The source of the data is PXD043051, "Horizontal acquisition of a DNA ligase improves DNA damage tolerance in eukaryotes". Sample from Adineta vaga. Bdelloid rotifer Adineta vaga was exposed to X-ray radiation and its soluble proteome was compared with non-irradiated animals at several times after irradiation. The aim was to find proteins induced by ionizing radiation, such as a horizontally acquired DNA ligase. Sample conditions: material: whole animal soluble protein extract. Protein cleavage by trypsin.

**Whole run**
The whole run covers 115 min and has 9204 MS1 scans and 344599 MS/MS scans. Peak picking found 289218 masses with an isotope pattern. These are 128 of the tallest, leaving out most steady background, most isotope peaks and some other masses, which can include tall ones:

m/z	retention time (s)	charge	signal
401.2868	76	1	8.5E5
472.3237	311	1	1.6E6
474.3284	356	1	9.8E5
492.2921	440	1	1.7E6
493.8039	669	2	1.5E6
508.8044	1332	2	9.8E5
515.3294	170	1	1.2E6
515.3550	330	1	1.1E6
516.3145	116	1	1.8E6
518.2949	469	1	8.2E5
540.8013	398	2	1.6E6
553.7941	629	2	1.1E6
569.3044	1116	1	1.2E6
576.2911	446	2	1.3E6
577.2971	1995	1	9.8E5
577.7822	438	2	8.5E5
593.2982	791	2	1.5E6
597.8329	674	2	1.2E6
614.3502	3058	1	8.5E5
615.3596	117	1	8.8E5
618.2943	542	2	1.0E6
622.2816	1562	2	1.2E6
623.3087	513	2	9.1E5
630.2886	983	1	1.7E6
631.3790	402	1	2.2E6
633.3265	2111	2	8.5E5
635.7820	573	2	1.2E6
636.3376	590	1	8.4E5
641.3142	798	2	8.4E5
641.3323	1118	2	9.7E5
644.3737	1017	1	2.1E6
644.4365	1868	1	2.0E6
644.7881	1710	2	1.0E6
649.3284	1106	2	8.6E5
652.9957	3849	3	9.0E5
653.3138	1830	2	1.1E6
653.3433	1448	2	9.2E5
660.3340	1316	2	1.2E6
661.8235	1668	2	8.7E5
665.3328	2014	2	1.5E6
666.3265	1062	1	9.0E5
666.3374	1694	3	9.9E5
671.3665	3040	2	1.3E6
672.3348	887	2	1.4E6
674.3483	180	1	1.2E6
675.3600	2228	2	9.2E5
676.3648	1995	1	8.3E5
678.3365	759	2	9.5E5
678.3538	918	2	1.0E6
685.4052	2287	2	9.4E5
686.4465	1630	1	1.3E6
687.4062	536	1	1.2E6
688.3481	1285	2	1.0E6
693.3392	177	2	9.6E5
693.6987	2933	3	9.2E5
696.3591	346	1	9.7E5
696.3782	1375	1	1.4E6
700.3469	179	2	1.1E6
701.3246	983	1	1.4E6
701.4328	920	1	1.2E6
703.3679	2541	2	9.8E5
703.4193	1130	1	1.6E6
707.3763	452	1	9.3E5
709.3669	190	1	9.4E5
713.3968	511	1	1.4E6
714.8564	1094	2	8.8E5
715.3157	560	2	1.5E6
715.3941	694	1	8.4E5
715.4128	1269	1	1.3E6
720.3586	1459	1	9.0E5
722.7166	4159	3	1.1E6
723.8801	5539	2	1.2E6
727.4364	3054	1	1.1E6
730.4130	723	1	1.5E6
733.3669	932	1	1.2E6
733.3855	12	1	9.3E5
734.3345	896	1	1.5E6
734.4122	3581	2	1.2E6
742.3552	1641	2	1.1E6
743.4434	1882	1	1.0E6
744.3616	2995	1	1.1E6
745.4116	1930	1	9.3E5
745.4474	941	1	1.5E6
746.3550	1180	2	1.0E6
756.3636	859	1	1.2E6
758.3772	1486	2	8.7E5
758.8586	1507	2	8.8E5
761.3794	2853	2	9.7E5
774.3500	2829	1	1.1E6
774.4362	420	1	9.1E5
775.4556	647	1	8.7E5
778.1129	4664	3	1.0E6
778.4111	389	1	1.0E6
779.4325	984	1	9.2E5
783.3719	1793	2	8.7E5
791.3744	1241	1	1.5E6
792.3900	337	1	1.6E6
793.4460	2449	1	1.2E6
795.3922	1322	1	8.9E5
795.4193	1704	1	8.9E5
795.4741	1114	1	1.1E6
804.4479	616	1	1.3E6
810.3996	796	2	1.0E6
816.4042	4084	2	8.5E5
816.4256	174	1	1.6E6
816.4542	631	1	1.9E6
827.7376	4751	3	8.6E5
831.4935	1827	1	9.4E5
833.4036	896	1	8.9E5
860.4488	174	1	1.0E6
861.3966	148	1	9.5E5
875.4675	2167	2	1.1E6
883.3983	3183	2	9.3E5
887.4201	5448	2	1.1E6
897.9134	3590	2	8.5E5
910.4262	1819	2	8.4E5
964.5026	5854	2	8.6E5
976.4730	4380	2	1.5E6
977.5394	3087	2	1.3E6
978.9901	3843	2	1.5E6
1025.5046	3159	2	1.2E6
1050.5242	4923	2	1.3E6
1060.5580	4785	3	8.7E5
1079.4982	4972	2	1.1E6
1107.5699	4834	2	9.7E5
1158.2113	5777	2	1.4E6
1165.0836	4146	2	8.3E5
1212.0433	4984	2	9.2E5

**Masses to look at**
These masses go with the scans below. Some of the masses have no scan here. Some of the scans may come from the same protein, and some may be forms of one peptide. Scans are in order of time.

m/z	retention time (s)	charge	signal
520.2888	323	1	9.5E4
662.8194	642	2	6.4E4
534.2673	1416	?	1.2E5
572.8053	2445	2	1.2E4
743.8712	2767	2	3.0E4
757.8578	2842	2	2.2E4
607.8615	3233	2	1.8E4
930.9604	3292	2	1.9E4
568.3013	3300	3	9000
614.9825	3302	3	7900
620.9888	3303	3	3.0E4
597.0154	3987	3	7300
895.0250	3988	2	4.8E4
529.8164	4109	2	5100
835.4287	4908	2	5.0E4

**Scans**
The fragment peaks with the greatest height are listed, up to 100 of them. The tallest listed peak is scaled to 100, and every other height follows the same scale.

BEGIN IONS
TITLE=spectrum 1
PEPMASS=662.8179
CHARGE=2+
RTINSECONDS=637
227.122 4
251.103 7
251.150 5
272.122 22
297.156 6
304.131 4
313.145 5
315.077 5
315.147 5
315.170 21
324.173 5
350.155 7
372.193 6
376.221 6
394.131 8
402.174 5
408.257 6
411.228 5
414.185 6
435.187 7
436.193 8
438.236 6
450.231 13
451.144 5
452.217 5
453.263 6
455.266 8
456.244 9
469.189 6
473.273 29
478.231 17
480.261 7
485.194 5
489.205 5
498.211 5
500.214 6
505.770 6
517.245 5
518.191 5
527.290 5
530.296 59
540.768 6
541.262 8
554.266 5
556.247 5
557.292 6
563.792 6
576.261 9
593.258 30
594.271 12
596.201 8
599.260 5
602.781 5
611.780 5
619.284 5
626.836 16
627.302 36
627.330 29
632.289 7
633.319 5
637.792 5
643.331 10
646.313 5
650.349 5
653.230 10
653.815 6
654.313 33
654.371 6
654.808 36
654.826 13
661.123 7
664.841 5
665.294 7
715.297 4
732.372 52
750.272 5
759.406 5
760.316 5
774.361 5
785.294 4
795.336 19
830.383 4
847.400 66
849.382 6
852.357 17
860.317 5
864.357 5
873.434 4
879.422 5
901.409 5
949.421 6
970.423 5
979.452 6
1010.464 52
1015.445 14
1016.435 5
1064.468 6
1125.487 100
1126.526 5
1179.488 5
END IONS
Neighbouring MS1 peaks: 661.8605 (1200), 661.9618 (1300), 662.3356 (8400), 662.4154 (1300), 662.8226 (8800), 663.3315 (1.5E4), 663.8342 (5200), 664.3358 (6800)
Annotation:
  376.221 y3
  473.273 y4
  530.296 y5
  732.372 y7
  847.400 y8
  1010.464 y9
  1125.487 y10
  627.302 y11++
  315.170 b3
  478.231 b4
  593.258 b5
  795.336 b7
  852.357 b8
  455.266 y4-H2O
  456.244 y4-NH3
  643.331 y6-H2O
  297.156 b3-H2O
  653.815 prec-H2O++
  414.185 MGPQ internal
Top candidate: AKDYDAMGPQTK - 99%

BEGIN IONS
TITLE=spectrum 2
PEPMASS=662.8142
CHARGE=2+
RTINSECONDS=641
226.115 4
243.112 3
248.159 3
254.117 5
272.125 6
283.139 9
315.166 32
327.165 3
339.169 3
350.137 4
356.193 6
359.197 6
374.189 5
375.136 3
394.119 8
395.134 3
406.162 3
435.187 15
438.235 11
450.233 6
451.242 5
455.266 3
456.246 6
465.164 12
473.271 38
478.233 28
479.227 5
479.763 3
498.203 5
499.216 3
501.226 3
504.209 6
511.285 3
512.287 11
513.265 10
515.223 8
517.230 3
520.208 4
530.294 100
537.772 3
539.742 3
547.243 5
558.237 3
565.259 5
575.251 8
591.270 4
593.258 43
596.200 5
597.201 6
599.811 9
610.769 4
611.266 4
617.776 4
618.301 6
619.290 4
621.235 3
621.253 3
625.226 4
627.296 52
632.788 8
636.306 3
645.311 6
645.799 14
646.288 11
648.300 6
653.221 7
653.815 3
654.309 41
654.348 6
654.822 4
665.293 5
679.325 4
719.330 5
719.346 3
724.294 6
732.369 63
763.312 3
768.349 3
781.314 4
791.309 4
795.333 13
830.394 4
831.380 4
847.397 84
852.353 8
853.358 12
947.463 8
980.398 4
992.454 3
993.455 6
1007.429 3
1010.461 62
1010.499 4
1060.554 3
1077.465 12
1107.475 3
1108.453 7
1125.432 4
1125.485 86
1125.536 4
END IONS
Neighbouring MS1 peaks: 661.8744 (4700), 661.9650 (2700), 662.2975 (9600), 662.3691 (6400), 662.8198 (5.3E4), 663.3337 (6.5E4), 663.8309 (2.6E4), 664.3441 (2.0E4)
Same precursor as scan 1 and at about the same time. The peaks in common include that scan's b8, y4, y5, y7, y8, y9, y10 and y11++.
Annotation:
  248.159 y2
  473.271 y4
  530.294 y5
  732.369 y7
  847.397 y8
  1010.461 y9
  1125.485 y10
  627.296 y11++
  315.166 b3
  478.233 b4
  593.258 b5
  795.333 b7
  852.353 b8
  1077.465 b10
  455.266 y4-H2O
  456.246 y4-NH3
  512.287 y5-H2O
  513.265 y5-NH3
  992.454 y9-H2O
  1107.475 y10-H2O
  1108.453 y10-NH3
  575.251 b5-H2O
  646.288 b6-H2O
  450.233 a4
  565.259 a5
  653.815 prec-H2O++
  283.139 GPQ internal
  327.165 PQT internal
  350.137 YDA internal
  465.164 DYDA internal
Top candidate: AKDYDAMGPQTK - 99%

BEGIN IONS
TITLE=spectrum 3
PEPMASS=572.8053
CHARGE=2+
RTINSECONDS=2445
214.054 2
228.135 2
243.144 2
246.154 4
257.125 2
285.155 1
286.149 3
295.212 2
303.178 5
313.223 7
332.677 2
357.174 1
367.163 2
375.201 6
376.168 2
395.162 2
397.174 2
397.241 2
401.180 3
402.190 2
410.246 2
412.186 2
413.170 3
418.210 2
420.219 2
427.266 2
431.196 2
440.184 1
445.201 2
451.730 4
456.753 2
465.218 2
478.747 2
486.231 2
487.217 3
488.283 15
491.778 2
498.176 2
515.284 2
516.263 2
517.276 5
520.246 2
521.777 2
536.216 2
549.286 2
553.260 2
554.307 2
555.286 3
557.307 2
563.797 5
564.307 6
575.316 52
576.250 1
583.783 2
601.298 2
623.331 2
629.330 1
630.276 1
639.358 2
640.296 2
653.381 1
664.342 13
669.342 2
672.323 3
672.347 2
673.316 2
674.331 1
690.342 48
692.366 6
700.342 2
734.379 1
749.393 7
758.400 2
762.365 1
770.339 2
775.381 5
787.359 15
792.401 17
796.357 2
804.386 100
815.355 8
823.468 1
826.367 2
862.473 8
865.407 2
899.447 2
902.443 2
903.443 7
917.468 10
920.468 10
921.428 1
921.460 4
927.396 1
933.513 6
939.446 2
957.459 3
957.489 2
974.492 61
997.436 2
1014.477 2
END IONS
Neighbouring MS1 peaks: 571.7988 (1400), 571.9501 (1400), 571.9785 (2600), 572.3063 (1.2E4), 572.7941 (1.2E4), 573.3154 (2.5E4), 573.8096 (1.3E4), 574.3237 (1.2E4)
Annotation:
  246.154 y2
  375.201 y3
  488.283 y4
  575.316 y5
  690.342 y6
  804.386 y7
  917.468 y8
  974.492 y9
  228.135 b3
  899.447 b9
  557.307 y5-H2O
  673.316 y6-NH3
  787.359 y7-NH3
  957.459 y9-NH3
  478.747 y9-H2O++
  553.260 b6-NH3
  640.296 b7-NH3
  563.797 prec-H2O++
  285.155 GLN internal
Top candidate: GLGLNDSLEAR - 99%

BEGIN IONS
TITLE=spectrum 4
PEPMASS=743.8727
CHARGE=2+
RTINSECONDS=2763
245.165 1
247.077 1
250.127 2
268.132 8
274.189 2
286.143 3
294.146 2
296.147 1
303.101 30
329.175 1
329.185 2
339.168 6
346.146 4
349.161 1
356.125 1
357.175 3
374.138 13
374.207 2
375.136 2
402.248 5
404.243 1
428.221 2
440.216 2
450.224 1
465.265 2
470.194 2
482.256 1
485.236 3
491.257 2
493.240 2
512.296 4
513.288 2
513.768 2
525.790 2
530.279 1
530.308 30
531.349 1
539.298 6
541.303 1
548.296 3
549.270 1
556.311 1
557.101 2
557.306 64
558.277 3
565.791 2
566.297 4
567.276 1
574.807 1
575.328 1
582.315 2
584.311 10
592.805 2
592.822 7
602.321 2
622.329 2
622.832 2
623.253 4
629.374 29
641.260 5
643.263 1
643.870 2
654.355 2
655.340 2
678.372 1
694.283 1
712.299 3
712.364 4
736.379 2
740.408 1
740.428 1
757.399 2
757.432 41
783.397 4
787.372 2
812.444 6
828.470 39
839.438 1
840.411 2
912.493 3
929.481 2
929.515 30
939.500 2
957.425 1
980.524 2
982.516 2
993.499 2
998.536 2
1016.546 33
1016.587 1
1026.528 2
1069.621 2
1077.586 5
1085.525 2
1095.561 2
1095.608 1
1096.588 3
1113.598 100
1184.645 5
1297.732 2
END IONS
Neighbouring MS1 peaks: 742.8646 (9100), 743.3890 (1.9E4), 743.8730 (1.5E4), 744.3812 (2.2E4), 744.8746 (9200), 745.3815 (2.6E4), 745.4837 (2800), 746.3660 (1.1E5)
Annotation:
  274.189 y2
  402.248 y3
  530.308 y4
  629.374 y5
  757.432 y6
  828.470 y7
  929.515 y8
  465.265 y8++
  1016.546 y9
  1113.598 y10
  557.306 y10++
  1184.645 y11
  592.822 y11++
  303.101 b2
  374.138 b3
  957.425 b9
  512.296 y4-H2O
  513.288 y4-NH3
  740.408 y6-NH3
  912.493 y8-NH3
  998.536 y9-H2O
  1095.608 y10-H2O
  1096.588 y10-NH3
  548.296 y10-H2O++
  584.311 y11-NH3++
  356.125 b3-H2O
  641.260 b6-H2O
  712.299 b7-H2O
  346.146 a3
  357.175 APST internal
  485.236 PSTAQ internal
Top candidate: (ac)-MEAPSTAQVQQVR - 99%

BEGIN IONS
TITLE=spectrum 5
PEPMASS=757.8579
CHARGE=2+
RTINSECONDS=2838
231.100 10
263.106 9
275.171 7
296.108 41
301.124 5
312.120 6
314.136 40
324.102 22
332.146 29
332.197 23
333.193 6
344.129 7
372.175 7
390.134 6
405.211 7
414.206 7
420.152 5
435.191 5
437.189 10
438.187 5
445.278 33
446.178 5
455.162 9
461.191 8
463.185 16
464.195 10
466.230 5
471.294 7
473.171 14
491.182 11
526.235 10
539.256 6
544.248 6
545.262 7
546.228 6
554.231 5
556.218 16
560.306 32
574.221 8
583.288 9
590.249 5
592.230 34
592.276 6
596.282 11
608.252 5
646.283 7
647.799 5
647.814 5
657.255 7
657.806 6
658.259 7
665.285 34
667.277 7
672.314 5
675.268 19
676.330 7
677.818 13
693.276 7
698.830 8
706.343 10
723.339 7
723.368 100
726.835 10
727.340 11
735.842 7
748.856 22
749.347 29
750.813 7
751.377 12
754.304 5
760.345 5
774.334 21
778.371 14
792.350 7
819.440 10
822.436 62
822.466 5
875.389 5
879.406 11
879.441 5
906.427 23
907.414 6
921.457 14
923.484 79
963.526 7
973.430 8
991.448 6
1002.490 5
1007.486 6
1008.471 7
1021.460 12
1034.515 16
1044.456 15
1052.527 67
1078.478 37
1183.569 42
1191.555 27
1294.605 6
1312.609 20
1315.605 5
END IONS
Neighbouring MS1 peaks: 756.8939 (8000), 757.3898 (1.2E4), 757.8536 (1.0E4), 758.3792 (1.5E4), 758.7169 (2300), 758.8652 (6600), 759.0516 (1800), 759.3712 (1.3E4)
Annotation:
  275.171 y2
  332.197 y3
  445.278 y4
  560.306 y5
  723.368 y6
  822.436 y7
  923.484 y8
  1052.527 y9
  1183.569 y10
  1312.609 y11
  332.146 b3
  463.185 b4
  592.230 b5
  693.276 b6
  792.350 b7
  706.343 y6-NH3
  1034.515 y9-H2O
  583.288 y10-H2O++
  1294.605 y11-H2O
  647.799 y11-H2O++
  314.136 b3-H2O
  574.221 b5-H2O
  675.268 b6-H2O
  774.334 b7-H2O
  435.191 a4
  665.285 a6
  748.856 prec-H2O++
  749.347 prec-NH3++
  231.100 TE internal
  390.134 EME internal
  491.182 TEME internal
Top candidate: TTEMETVYDLGQK - 99%

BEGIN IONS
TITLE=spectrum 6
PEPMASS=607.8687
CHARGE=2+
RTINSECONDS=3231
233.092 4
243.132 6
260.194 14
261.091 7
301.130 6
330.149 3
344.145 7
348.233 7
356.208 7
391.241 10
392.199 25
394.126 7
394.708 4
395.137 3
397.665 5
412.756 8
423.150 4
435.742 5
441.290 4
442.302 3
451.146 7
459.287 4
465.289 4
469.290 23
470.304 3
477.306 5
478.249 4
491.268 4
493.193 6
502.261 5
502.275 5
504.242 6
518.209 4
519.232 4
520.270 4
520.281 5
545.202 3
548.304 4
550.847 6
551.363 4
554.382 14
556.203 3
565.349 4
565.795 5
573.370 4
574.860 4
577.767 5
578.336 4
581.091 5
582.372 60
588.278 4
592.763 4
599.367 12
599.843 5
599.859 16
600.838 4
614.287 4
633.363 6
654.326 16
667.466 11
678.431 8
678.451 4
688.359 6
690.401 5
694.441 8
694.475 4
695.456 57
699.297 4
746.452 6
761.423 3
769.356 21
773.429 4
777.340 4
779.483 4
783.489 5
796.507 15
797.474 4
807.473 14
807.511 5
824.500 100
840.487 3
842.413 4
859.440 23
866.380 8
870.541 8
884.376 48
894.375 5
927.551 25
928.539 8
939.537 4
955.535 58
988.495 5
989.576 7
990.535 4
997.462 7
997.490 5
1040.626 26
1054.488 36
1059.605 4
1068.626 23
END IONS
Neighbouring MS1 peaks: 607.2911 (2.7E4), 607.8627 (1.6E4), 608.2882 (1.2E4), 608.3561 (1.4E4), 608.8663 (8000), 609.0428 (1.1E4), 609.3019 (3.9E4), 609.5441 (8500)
Annotation:
  260.194 y2
  391.241 y3
  520.281 y4
  633.363 y5
  746.452 y6
  356.208 b4
  469.290 b5
  582.372 b6
  695.456 b7
  348.233 b7++
  824.500 b8
  412.756 b8++
  955.535 b9
  1068.626 b10
  502.275 y4-H2O
  1040.626 y10-H2O
  565.349 b6-NH3
  678.431 b7-NH3
  807.473 b8-NH3
  554.382 a6
  667.466 a7
  796.507 a8
  927.551 a9
  261.091 EM internal
Top candidate: RAAGLILEMIK - 99%

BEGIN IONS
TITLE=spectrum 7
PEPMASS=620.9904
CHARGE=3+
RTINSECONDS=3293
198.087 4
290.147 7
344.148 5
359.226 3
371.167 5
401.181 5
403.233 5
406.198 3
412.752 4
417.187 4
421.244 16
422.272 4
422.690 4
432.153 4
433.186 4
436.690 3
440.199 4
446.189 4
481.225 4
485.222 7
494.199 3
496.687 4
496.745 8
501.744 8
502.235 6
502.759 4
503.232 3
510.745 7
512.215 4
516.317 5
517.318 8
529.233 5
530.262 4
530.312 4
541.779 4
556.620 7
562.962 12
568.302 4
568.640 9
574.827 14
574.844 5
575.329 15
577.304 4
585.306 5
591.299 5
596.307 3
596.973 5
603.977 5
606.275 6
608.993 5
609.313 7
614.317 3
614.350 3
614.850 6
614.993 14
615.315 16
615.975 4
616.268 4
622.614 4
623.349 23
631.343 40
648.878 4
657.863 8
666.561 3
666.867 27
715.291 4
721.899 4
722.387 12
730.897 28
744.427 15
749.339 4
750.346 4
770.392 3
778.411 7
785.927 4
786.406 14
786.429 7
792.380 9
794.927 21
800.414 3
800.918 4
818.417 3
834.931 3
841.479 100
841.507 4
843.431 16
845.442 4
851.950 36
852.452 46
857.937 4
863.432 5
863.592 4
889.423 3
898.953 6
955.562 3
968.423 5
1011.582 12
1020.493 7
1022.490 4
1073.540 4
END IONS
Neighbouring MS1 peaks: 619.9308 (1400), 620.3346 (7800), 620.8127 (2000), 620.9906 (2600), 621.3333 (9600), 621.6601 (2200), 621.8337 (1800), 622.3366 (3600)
Annotation:
  290.147 y2
  403.233 y3
  516.317 y4
  631.343 y5
  744.427 y6
  841.479 y7
  421.244 y7++
  1011.582 y9
  574.827 y10++
  623.349 y11++
  666.867 y12++
  730.897 y13++
  794.927 y14++
  851.950 y15++
  568.302 y15+++
  401.181 b4
  529.233 b5
  616.268 b6
  1020.493 b10
  510.745 b10++
  786.406 b15++
  614.317 y5-NH3
  614.350 y11-H2O++
  614.850 y11-NH3++
  657.863 y12-H2O++
  721.899 y13-H2O++
  722.387 y13-NH3++
  785.927 y14-H2O++
  843.431 y15-NH3++
  512.215 b5-NH3
  417.187 b8-NH3++
  501.744 b10-H2O++
  502.235 b10-NH3++
  834.931 b16-H2O++
  614.993 prec-H2O+++
  615.315 prec-NH3+++
  371.167 NQQ internal
  575.329 y10++ iso1
  786.429 y14-H2O++ iso1
  852.452 y15++ iso1
Top candidate: GTNQQSPHGIPIDLLDR - 99%

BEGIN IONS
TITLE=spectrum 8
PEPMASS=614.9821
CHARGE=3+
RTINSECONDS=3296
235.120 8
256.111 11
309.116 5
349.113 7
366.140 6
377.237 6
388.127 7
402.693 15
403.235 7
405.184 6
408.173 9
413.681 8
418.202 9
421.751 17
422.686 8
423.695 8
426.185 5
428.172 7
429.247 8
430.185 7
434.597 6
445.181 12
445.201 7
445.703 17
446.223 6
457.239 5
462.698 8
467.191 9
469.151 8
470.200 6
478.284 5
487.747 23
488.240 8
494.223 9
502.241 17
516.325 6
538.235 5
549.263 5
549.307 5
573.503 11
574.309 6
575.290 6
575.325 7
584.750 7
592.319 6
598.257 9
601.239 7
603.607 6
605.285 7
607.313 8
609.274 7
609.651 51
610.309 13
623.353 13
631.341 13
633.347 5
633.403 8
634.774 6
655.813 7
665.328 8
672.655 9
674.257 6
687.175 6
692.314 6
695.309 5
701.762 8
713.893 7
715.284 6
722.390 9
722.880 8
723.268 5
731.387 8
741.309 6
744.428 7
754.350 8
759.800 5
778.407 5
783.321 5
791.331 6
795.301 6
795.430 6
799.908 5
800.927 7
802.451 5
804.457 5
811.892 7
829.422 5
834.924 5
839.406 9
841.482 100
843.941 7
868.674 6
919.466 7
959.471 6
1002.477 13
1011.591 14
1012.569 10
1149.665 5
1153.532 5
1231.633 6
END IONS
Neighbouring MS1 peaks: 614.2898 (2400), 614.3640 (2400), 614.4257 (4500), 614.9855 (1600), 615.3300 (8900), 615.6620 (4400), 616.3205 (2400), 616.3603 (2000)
Against scan 7, the neutral mass is about 18.02 Da lighter. Shared peaks include that scan's y3, y5, y6, y7, y9 and y11++. Moved by the same mass: scan 7's b6 to 598.257, b10 to 1002.477.
Annotation:
  403.235 y3
  631.341 y5
  744.428 y6
  841.482 y7
  1011.591 y9
  623.353 y11++
  598.257 b6
  695.309 b7
  445.201 b9++
  1002.477 b10
  834.924 b16++
  722.390 y13-NH3++
  366.140 b4-NH3
  408.173 b8-NH3++
  655.813 b13-NH3++
Top candidate: GT(-h2o)NQQSPHGIPIDLLDR - 75%; else GTNQQS(-h2o)PHGIPIDLLDR - 10%
Localization is not certain.

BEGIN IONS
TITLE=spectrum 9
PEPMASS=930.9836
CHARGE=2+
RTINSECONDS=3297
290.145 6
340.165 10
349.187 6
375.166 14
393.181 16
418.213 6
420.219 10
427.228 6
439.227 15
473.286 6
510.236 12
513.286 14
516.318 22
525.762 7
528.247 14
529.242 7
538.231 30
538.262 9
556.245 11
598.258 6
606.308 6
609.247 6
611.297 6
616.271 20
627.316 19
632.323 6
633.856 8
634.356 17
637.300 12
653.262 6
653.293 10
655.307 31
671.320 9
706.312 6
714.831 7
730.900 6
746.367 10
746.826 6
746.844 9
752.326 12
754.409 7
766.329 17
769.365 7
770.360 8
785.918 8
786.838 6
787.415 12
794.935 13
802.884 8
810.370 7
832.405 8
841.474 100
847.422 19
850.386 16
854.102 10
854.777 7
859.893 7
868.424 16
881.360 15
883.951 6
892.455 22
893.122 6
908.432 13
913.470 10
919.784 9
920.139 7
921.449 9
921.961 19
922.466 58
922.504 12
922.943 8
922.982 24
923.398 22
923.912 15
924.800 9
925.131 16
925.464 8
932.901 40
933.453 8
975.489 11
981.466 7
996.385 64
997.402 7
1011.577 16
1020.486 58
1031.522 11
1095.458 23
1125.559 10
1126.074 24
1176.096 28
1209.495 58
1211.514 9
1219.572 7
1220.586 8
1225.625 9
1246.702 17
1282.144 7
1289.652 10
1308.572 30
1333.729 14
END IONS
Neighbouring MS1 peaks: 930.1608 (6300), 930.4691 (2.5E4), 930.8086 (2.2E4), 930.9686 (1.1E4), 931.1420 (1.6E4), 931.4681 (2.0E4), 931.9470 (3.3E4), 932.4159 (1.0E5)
Same neutral mass as scan 7, in a different charge state and at about the same time. Shared peaks include scan 7's b6, b10, y2, y4, y7, y9, y13++ and y14++.
Annotation:
  290.145 y2
  516.318 y4
  841.474 y7
  1011.577 y9
  730.900 y13++
  794.935 y14++
  529.242 b5
  616.271 b6
  850.386 b8
  1020.486 b10
  785.918 y14-H2O++
  598.258 b6-H2O
  921.961 prec-H2O++
  922.466 prec-NH3++
Top candidate: GTNQQSPHGIPIDLLDR - 99%

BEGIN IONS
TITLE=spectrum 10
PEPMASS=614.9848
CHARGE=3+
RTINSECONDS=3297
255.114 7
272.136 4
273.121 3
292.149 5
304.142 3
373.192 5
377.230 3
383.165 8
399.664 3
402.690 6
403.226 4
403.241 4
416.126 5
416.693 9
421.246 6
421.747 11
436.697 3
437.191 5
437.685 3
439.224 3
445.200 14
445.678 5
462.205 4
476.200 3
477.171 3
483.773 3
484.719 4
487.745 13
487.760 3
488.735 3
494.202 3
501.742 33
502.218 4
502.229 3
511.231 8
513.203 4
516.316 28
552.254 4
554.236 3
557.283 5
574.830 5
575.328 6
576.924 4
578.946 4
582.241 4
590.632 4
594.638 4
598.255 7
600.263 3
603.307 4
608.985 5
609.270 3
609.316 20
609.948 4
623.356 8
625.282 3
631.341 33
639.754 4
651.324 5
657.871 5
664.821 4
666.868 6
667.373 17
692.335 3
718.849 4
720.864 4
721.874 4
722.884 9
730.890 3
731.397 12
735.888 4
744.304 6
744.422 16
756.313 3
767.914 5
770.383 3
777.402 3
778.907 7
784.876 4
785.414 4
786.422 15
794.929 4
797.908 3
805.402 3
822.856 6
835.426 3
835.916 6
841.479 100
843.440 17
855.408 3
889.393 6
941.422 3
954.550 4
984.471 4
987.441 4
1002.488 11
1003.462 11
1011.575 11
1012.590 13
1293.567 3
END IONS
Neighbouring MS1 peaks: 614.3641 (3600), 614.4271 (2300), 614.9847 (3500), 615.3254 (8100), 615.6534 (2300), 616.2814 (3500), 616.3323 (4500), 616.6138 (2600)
Relative to scan 7, this peptide measures about 18.02 Da lighter. Recurring here: scan 7's y7, y7++, y9, y10++, y11++, y12++, y13++ and y14++. Moved by the same mass, divided by the ion's charge: scan 7's b4 to 383.165, b6 to 598.255, b10 to 1002.488, b10++ to 501.742, b15++ to 777.402.
Annotation:
  403.226 y3
  516.316 y4
  631.341 y5
  744.422 y6
  841.479 y7
  421.246 y7++
  954.550 y8
  1011.575 y9
  574.830 y10++
  623.356 y11++
  666.868 y12++
  730.890 y13++
  794.929 y14++
  383.165 b4
  511.231 b5
  598.255 b6
  416.693 b8++
  889.393 b9
  445.200 b9++
  1002.488 b10
  501.742 b10++
  720.864 b14++
  777.402 b15++
  272.136 y2-H2O
  273.121 y2-NH3
  657.871 y12-H2O++
  786.422 y14-NH3++
  843.440 y15-NH3++
  494.202 b5-NH3
  984.471 b10-H2O
  608.985 prec-H2O+++
  609.316 prec-NH3+++
  575.328 y10++ iso1
Top candidate: GT(-h2o)NQQSPHGIPIDLLDR - 85%

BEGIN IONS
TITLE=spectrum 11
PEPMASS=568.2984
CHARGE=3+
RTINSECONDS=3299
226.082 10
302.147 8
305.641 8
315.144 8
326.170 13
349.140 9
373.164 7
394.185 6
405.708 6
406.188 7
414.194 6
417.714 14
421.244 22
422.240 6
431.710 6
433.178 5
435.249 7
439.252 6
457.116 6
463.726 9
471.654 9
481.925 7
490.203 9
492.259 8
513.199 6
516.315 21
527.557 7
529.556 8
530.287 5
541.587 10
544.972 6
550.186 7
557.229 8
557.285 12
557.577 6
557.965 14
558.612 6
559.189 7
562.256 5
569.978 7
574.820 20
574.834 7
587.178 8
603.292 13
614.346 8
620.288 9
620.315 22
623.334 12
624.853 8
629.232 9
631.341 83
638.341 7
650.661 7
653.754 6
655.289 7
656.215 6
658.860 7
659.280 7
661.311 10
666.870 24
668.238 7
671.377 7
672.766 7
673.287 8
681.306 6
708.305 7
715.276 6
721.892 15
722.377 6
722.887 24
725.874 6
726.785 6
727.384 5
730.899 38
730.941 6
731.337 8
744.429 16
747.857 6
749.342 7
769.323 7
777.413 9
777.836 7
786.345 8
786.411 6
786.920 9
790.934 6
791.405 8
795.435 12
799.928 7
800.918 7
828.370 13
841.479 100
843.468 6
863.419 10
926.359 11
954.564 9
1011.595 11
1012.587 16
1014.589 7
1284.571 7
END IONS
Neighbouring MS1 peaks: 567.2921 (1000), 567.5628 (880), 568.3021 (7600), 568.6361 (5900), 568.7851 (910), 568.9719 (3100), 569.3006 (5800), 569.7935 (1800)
Relative to scan 7, this peptide measures about 158.08 Da lighter. Recurring here: that scan's y5, y6, y7, y7++, y9, y10++, y12++ and y13++. Shifted by that mass, divided by the ion's charge: that scan's b10++ to 431.710 (b8++ here).
Annotation:
  516.315 y4
  631.341 y5
  744.429 y6
  841.479 y7
  421.244 y7++
  954.564 y8
  1011.595 y9
  574.820 y10++
  666.870 y12++
  730.899 y13++
  530.287 y14+++
  749.342 b7
  431.710 b8++
  614.346 y11-H2O++
  721.892 y13-H2O++
  722.377 y13-NH3++
  786.411 y14-NH3++
  226.082 b2-NH3
  326.170 PID internal
Top candidate: NQQSPHGIPIDLLDR - 99%

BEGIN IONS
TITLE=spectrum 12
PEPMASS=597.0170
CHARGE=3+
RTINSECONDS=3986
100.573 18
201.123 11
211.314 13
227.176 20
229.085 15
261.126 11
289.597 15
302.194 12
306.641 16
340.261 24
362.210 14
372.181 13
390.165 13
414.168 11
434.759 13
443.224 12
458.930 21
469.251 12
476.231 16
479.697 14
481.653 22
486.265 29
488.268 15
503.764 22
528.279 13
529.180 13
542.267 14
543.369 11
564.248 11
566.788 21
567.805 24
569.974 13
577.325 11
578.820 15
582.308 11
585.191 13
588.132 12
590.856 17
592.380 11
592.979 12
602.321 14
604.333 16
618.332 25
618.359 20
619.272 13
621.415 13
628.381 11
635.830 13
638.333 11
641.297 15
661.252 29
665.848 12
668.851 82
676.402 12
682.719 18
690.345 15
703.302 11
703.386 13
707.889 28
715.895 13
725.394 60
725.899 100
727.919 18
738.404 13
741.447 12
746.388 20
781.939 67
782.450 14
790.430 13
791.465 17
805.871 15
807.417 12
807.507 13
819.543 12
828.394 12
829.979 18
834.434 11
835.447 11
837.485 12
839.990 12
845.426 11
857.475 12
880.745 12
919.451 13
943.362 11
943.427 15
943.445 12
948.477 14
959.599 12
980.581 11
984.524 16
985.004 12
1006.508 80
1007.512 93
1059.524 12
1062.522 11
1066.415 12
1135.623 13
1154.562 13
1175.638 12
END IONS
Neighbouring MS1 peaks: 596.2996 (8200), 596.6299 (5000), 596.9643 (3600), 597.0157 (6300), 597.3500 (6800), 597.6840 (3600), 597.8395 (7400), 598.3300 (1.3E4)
Annotation:
  746.388 y6
  1006.508 y8
  503.764 y8++
  567.805 y9++
  618.332 y10++
  668.851 y11++
  725.394 y12++
  781.939 y13++
  227.176 b2
  340.261 b3
  486.265 y4-H2O
  829.979 y14-NH3++
  390.165 PYE internal
  725.899 y12++ iso1
  1007.512 y8 iso1
Top candidate: LLIITTKPYEIDEIK - 99%

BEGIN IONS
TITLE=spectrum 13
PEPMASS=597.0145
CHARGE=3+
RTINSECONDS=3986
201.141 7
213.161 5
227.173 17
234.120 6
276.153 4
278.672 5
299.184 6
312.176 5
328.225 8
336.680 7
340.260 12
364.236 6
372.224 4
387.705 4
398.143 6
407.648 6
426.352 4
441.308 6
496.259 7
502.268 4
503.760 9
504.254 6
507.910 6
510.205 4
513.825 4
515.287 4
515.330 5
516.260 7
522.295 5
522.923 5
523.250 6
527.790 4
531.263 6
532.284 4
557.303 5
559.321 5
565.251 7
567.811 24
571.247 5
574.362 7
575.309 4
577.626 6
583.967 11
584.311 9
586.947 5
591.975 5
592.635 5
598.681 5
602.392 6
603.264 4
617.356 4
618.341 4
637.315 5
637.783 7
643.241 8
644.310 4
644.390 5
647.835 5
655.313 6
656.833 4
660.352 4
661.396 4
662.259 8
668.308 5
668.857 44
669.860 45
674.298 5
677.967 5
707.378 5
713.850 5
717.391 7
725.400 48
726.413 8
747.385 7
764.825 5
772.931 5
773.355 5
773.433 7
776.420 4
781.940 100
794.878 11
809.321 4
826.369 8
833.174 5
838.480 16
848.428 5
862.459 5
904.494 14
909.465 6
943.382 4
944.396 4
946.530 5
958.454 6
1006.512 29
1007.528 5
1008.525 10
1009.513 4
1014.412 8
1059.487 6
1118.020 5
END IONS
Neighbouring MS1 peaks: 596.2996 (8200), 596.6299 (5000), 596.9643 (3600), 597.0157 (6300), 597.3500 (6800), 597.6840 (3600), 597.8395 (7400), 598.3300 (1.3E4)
Same precursor as scan 12 and at about the same time. Recurring here: that scan's b3, y8, y8++, y9++, y10++, y11++, y12++ and y13++.
Annotation:
  617.356 y5
  909.465 y7
  1006.512 y8
  503.760 y8++
  567.811 y9++
  618.341 y10++
  668.857 y11++
  725.400 y12++
  781.940 y13++
  838.480 y14++
  559.321 y14+++
  227.173 b2
  340.260 b3
  660.352 y11-NH3++
  772.931 y13-H2O++
  773.433 y13-NH3++
  513.825 b9-NH3++
  328.225 IIT internal
  441.308 LIIT internal
Top candidate: LLIITTKPYEIDEIK - 99%

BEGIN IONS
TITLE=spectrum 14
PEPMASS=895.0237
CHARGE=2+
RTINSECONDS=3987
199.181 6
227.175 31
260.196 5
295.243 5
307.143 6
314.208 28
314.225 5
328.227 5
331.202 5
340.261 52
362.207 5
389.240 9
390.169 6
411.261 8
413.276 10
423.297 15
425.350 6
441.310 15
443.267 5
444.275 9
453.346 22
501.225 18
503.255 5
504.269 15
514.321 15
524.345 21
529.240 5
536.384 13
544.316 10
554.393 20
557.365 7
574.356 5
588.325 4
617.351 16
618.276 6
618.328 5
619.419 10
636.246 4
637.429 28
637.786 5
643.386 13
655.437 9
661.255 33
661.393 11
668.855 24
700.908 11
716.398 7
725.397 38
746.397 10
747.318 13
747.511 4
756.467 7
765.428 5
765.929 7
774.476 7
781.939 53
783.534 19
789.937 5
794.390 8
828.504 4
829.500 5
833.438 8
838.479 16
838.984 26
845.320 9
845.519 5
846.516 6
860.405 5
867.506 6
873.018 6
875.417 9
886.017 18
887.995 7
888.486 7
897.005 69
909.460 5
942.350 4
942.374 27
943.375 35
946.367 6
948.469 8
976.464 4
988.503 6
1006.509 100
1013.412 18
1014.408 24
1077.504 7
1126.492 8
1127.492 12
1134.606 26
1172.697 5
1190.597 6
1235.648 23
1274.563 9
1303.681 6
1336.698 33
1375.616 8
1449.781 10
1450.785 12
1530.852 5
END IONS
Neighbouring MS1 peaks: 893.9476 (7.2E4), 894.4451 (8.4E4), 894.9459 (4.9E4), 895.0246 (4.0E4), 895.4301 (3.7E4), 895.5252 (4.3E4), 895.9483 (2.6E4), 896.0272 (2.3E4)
The same neutral mass as scan 12, at another charge and at about the same time. The peaks in common include that scan's b2, b3, y6, y8, y10++, y11++, y12++ and y13++.
Annotation:
  260.196 y2
  389.240 y3
  504.269 y4
  617.351 y5
  746.397 y6
  909.460 y7
  1006.509 y8
  1134.606 y9
  1235.648 y10
  618.328 y10++
  1336.698 y11
  668.855 y11++
  1449.781 y12
  725.397 y12++
  781.939 y13++
  838.479 y14++
  227.175 b2
  340.261 b3
  453.346 b4
  554.393 b5
  655.437 b6
  783.534 b7
  1172.697 b10
  643.386 b11++
  700.908 b12++
  765.428 b13++
  988.503 y8-H2O
  716.398 y12-H2O++
  536.384 b5-H2O
  637.429 b6-H2O
  199.181 a2
  425.350 a4
  886.017 prec-H2O++
  390.169 PYE internal
  441.310 LIIT internal
  503.255 PYEI internal
  618.276 PYEID internal
  747.318 PYEIDE internal
  765.929 b13++ iso1
  838.984 y14++ iso1
  1450.785 y12 iso1
Top candidate: LLIITTKPYEIDEIK - 99%

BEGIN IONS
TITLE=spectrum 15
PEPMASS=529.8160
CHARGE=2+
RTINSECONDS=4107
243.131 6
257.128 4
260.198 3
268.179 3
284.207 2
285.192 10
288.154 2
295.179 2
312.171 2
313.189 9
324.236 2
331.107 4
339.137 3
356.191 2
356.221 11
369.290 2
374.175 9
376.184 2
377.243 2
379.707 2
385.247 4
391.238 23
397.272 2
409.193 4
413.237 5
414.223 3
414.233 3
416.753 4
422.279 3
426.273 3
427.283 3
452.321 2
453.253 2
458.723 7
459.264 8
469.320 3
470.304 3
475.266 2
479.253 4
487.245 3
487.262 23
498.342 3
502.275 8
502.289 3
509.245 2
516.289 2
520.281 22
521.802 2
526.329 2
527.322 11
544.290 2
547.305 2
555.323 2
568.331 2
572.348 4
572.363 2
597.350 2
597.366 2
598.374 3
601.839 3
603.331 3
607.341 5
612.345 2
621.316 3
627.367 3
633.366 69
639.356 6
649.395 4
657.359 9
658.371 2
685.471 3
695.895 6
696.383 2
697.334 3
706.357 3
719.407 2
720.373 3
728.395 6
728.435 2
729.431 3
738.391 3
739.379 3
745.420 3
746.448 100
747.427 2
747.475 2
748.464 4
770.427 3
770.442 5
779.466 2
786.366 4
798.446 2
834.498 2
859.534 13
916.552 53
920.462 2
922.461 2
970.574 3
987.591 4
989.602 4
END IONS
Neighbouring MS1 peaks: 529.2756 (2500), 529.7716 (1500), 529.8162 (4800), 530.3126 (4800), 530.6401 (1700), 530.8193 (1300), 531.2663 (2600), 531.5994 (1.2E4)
Relative to scan 6, the neutral mass is about 156.11 Da lighter. Shared peaks include scan 6's y2, y3, y4, y5 and y6. Moved by the same mass: that scan's b5 to 313.189 (b4 here), b6 to 426.273 (b5 here).
Annotation:
  260.198 y2
  391.238 y3
  520.281 y4
  633.366 y5
  746.448 y6
  859.534 y7
  916.552 y8
  987.591 y9
  313.189 b4
  426.273 b5
  502.275 y4-H2O
  728.435 y6-H2O
  729.431 y6-NH3
  970.574 y9-NH3
  295.179 b4-H2O
  285.192 a4
  356.221 ILE internal
  374.175 LEM internal
  487.262 ILEM internal
Top candidate: AAGLILEMIK - 99%

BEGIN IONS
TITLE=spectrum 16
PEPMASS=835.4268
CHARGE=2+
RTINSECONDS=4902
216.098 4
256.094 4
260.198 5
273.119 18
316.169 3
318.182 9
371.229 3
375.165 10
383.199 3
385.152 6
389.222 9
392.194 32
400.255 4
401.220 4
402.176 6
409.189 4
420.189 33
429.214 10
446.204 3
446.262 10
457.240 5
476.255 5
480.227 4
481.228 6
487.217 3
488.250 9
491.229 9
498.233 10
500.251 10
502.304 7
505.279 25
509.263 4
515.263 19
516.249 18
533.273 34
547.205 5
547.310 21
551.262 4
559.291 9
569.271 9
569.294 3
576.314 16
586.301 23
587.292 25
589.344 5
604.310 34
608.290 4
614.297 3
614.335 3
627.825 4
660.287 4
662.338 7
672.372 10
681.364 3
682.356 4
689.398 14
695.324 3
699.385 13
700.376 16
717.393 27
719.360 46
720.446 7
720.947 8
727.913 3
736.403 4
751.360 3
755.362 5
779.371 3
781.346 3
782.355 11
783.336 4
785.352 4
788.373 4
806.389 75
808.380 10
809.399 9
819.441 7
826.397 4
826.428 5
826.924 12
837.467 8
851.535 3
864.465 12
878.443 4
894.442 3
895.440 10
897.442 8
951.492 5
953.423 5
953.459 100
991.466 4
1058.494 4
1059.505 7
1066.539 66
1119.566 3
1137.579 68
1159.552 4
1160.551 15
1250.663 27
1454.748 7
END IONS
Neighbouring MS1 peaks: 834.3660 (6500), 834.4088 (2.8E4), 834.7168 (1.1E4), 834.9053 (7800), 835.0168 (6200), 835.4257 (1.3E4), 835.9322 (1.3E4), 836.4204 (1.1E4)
Annotation:
  260.198 y2
  446.262 y4
  547.310 y5
  662.338 y6
  719.360 y7
  806.389 y8
  953.459 y9
  1066.539 y10
  1137.579 y11
  569.294 y11++
  1250.663 y12
  1454.748 y14
  216.098 b2
  273.119 b3
  420.189 b4
  533.273 b5
  604.310 b6
  717.393 b7
  864.465 b8
  951.492 b9
  371.229 y3-H2O
  788.373 y8-H2O
  1119.566 y11-H2O
  256.094 b3-NH3
  402.176 b4-H2O
  515.263 b5-H2O
  516.249 b5-NH3
  586.301 b6-H2O
  699.385 b7-H2O
  392.194 a4
  505.279 a5
  576.314 a6
  689.398 a7
  826.428 prec-H2O++
  318.182 GFL internal
  389.222 GFLA internal
Top candidate: SQGFLALFSGDTGEIK - 99%

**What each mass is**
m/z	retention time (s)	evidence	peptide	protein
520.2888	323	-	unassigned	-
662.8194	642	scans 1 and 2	AKDYDAMGPQTK	RuvB-like helicase (A0A813UUQ9)
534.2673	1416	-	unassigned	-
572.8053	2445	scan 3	GLGLNDSLEAR	RuvB-like helicase (A0A813UUQ9)
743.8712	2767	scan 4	(ac)-MEAPSTAQVQQVR	RuvB-like helicase (A0A813UUQ9)
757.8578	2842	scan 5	TTEMETVYDLGQK	RuvB-like helicase (A0A813UUQ9)
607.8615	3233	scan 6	RAAGLILEMIK	RuvB-like helicase (A0A813UUQ9)
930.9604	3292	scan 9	GTNQQSPHGIPIDLLDR	RuvB-like helicase (A0A813UUQ9)
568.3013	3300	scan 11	NQQSPHGIPIDLLDR	RuvB-like helicase (A0A813UUQ9)
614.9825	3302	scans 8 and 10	GT(-h2o)NQQSPHGIPIDLLDR	RuvB-like helicase (A0A813UUQ9)
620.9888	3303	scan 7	GTNQQSPHGIPIDLLDR	RuvB-like helicase (A0A813UUQ9)
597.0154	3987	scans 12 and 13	LLIITTKPYEIDEIK	RuvB-like helicase (A0A813UUQ9)
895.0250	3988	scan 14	LLIITTKPYEIDEIK	RuvB-like helicase (A0A813UUQ9)
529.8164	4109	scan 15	AAGLILEMIK	RuvB-like helicase (A0A813UUQ9)
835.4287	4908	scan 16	SQGFLALFSGDTGEIK	RuvB-like helicase (A0A813UUQ9)

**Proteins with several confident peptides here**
- Scans 1, 2, 3, 4, 5, 6, 7, 8, 9, 10, 11, 12, 13, 14, 15 and 16: 10 peptides of RuvB-like helicase (EDS130_LOCUS6418, A0A813UUQ9, Adineta ricciae). These scans cover residues 1-13, 29-39, 53-63, 164-176, 211-222, 253-268 and 336-367 of its 467 residues.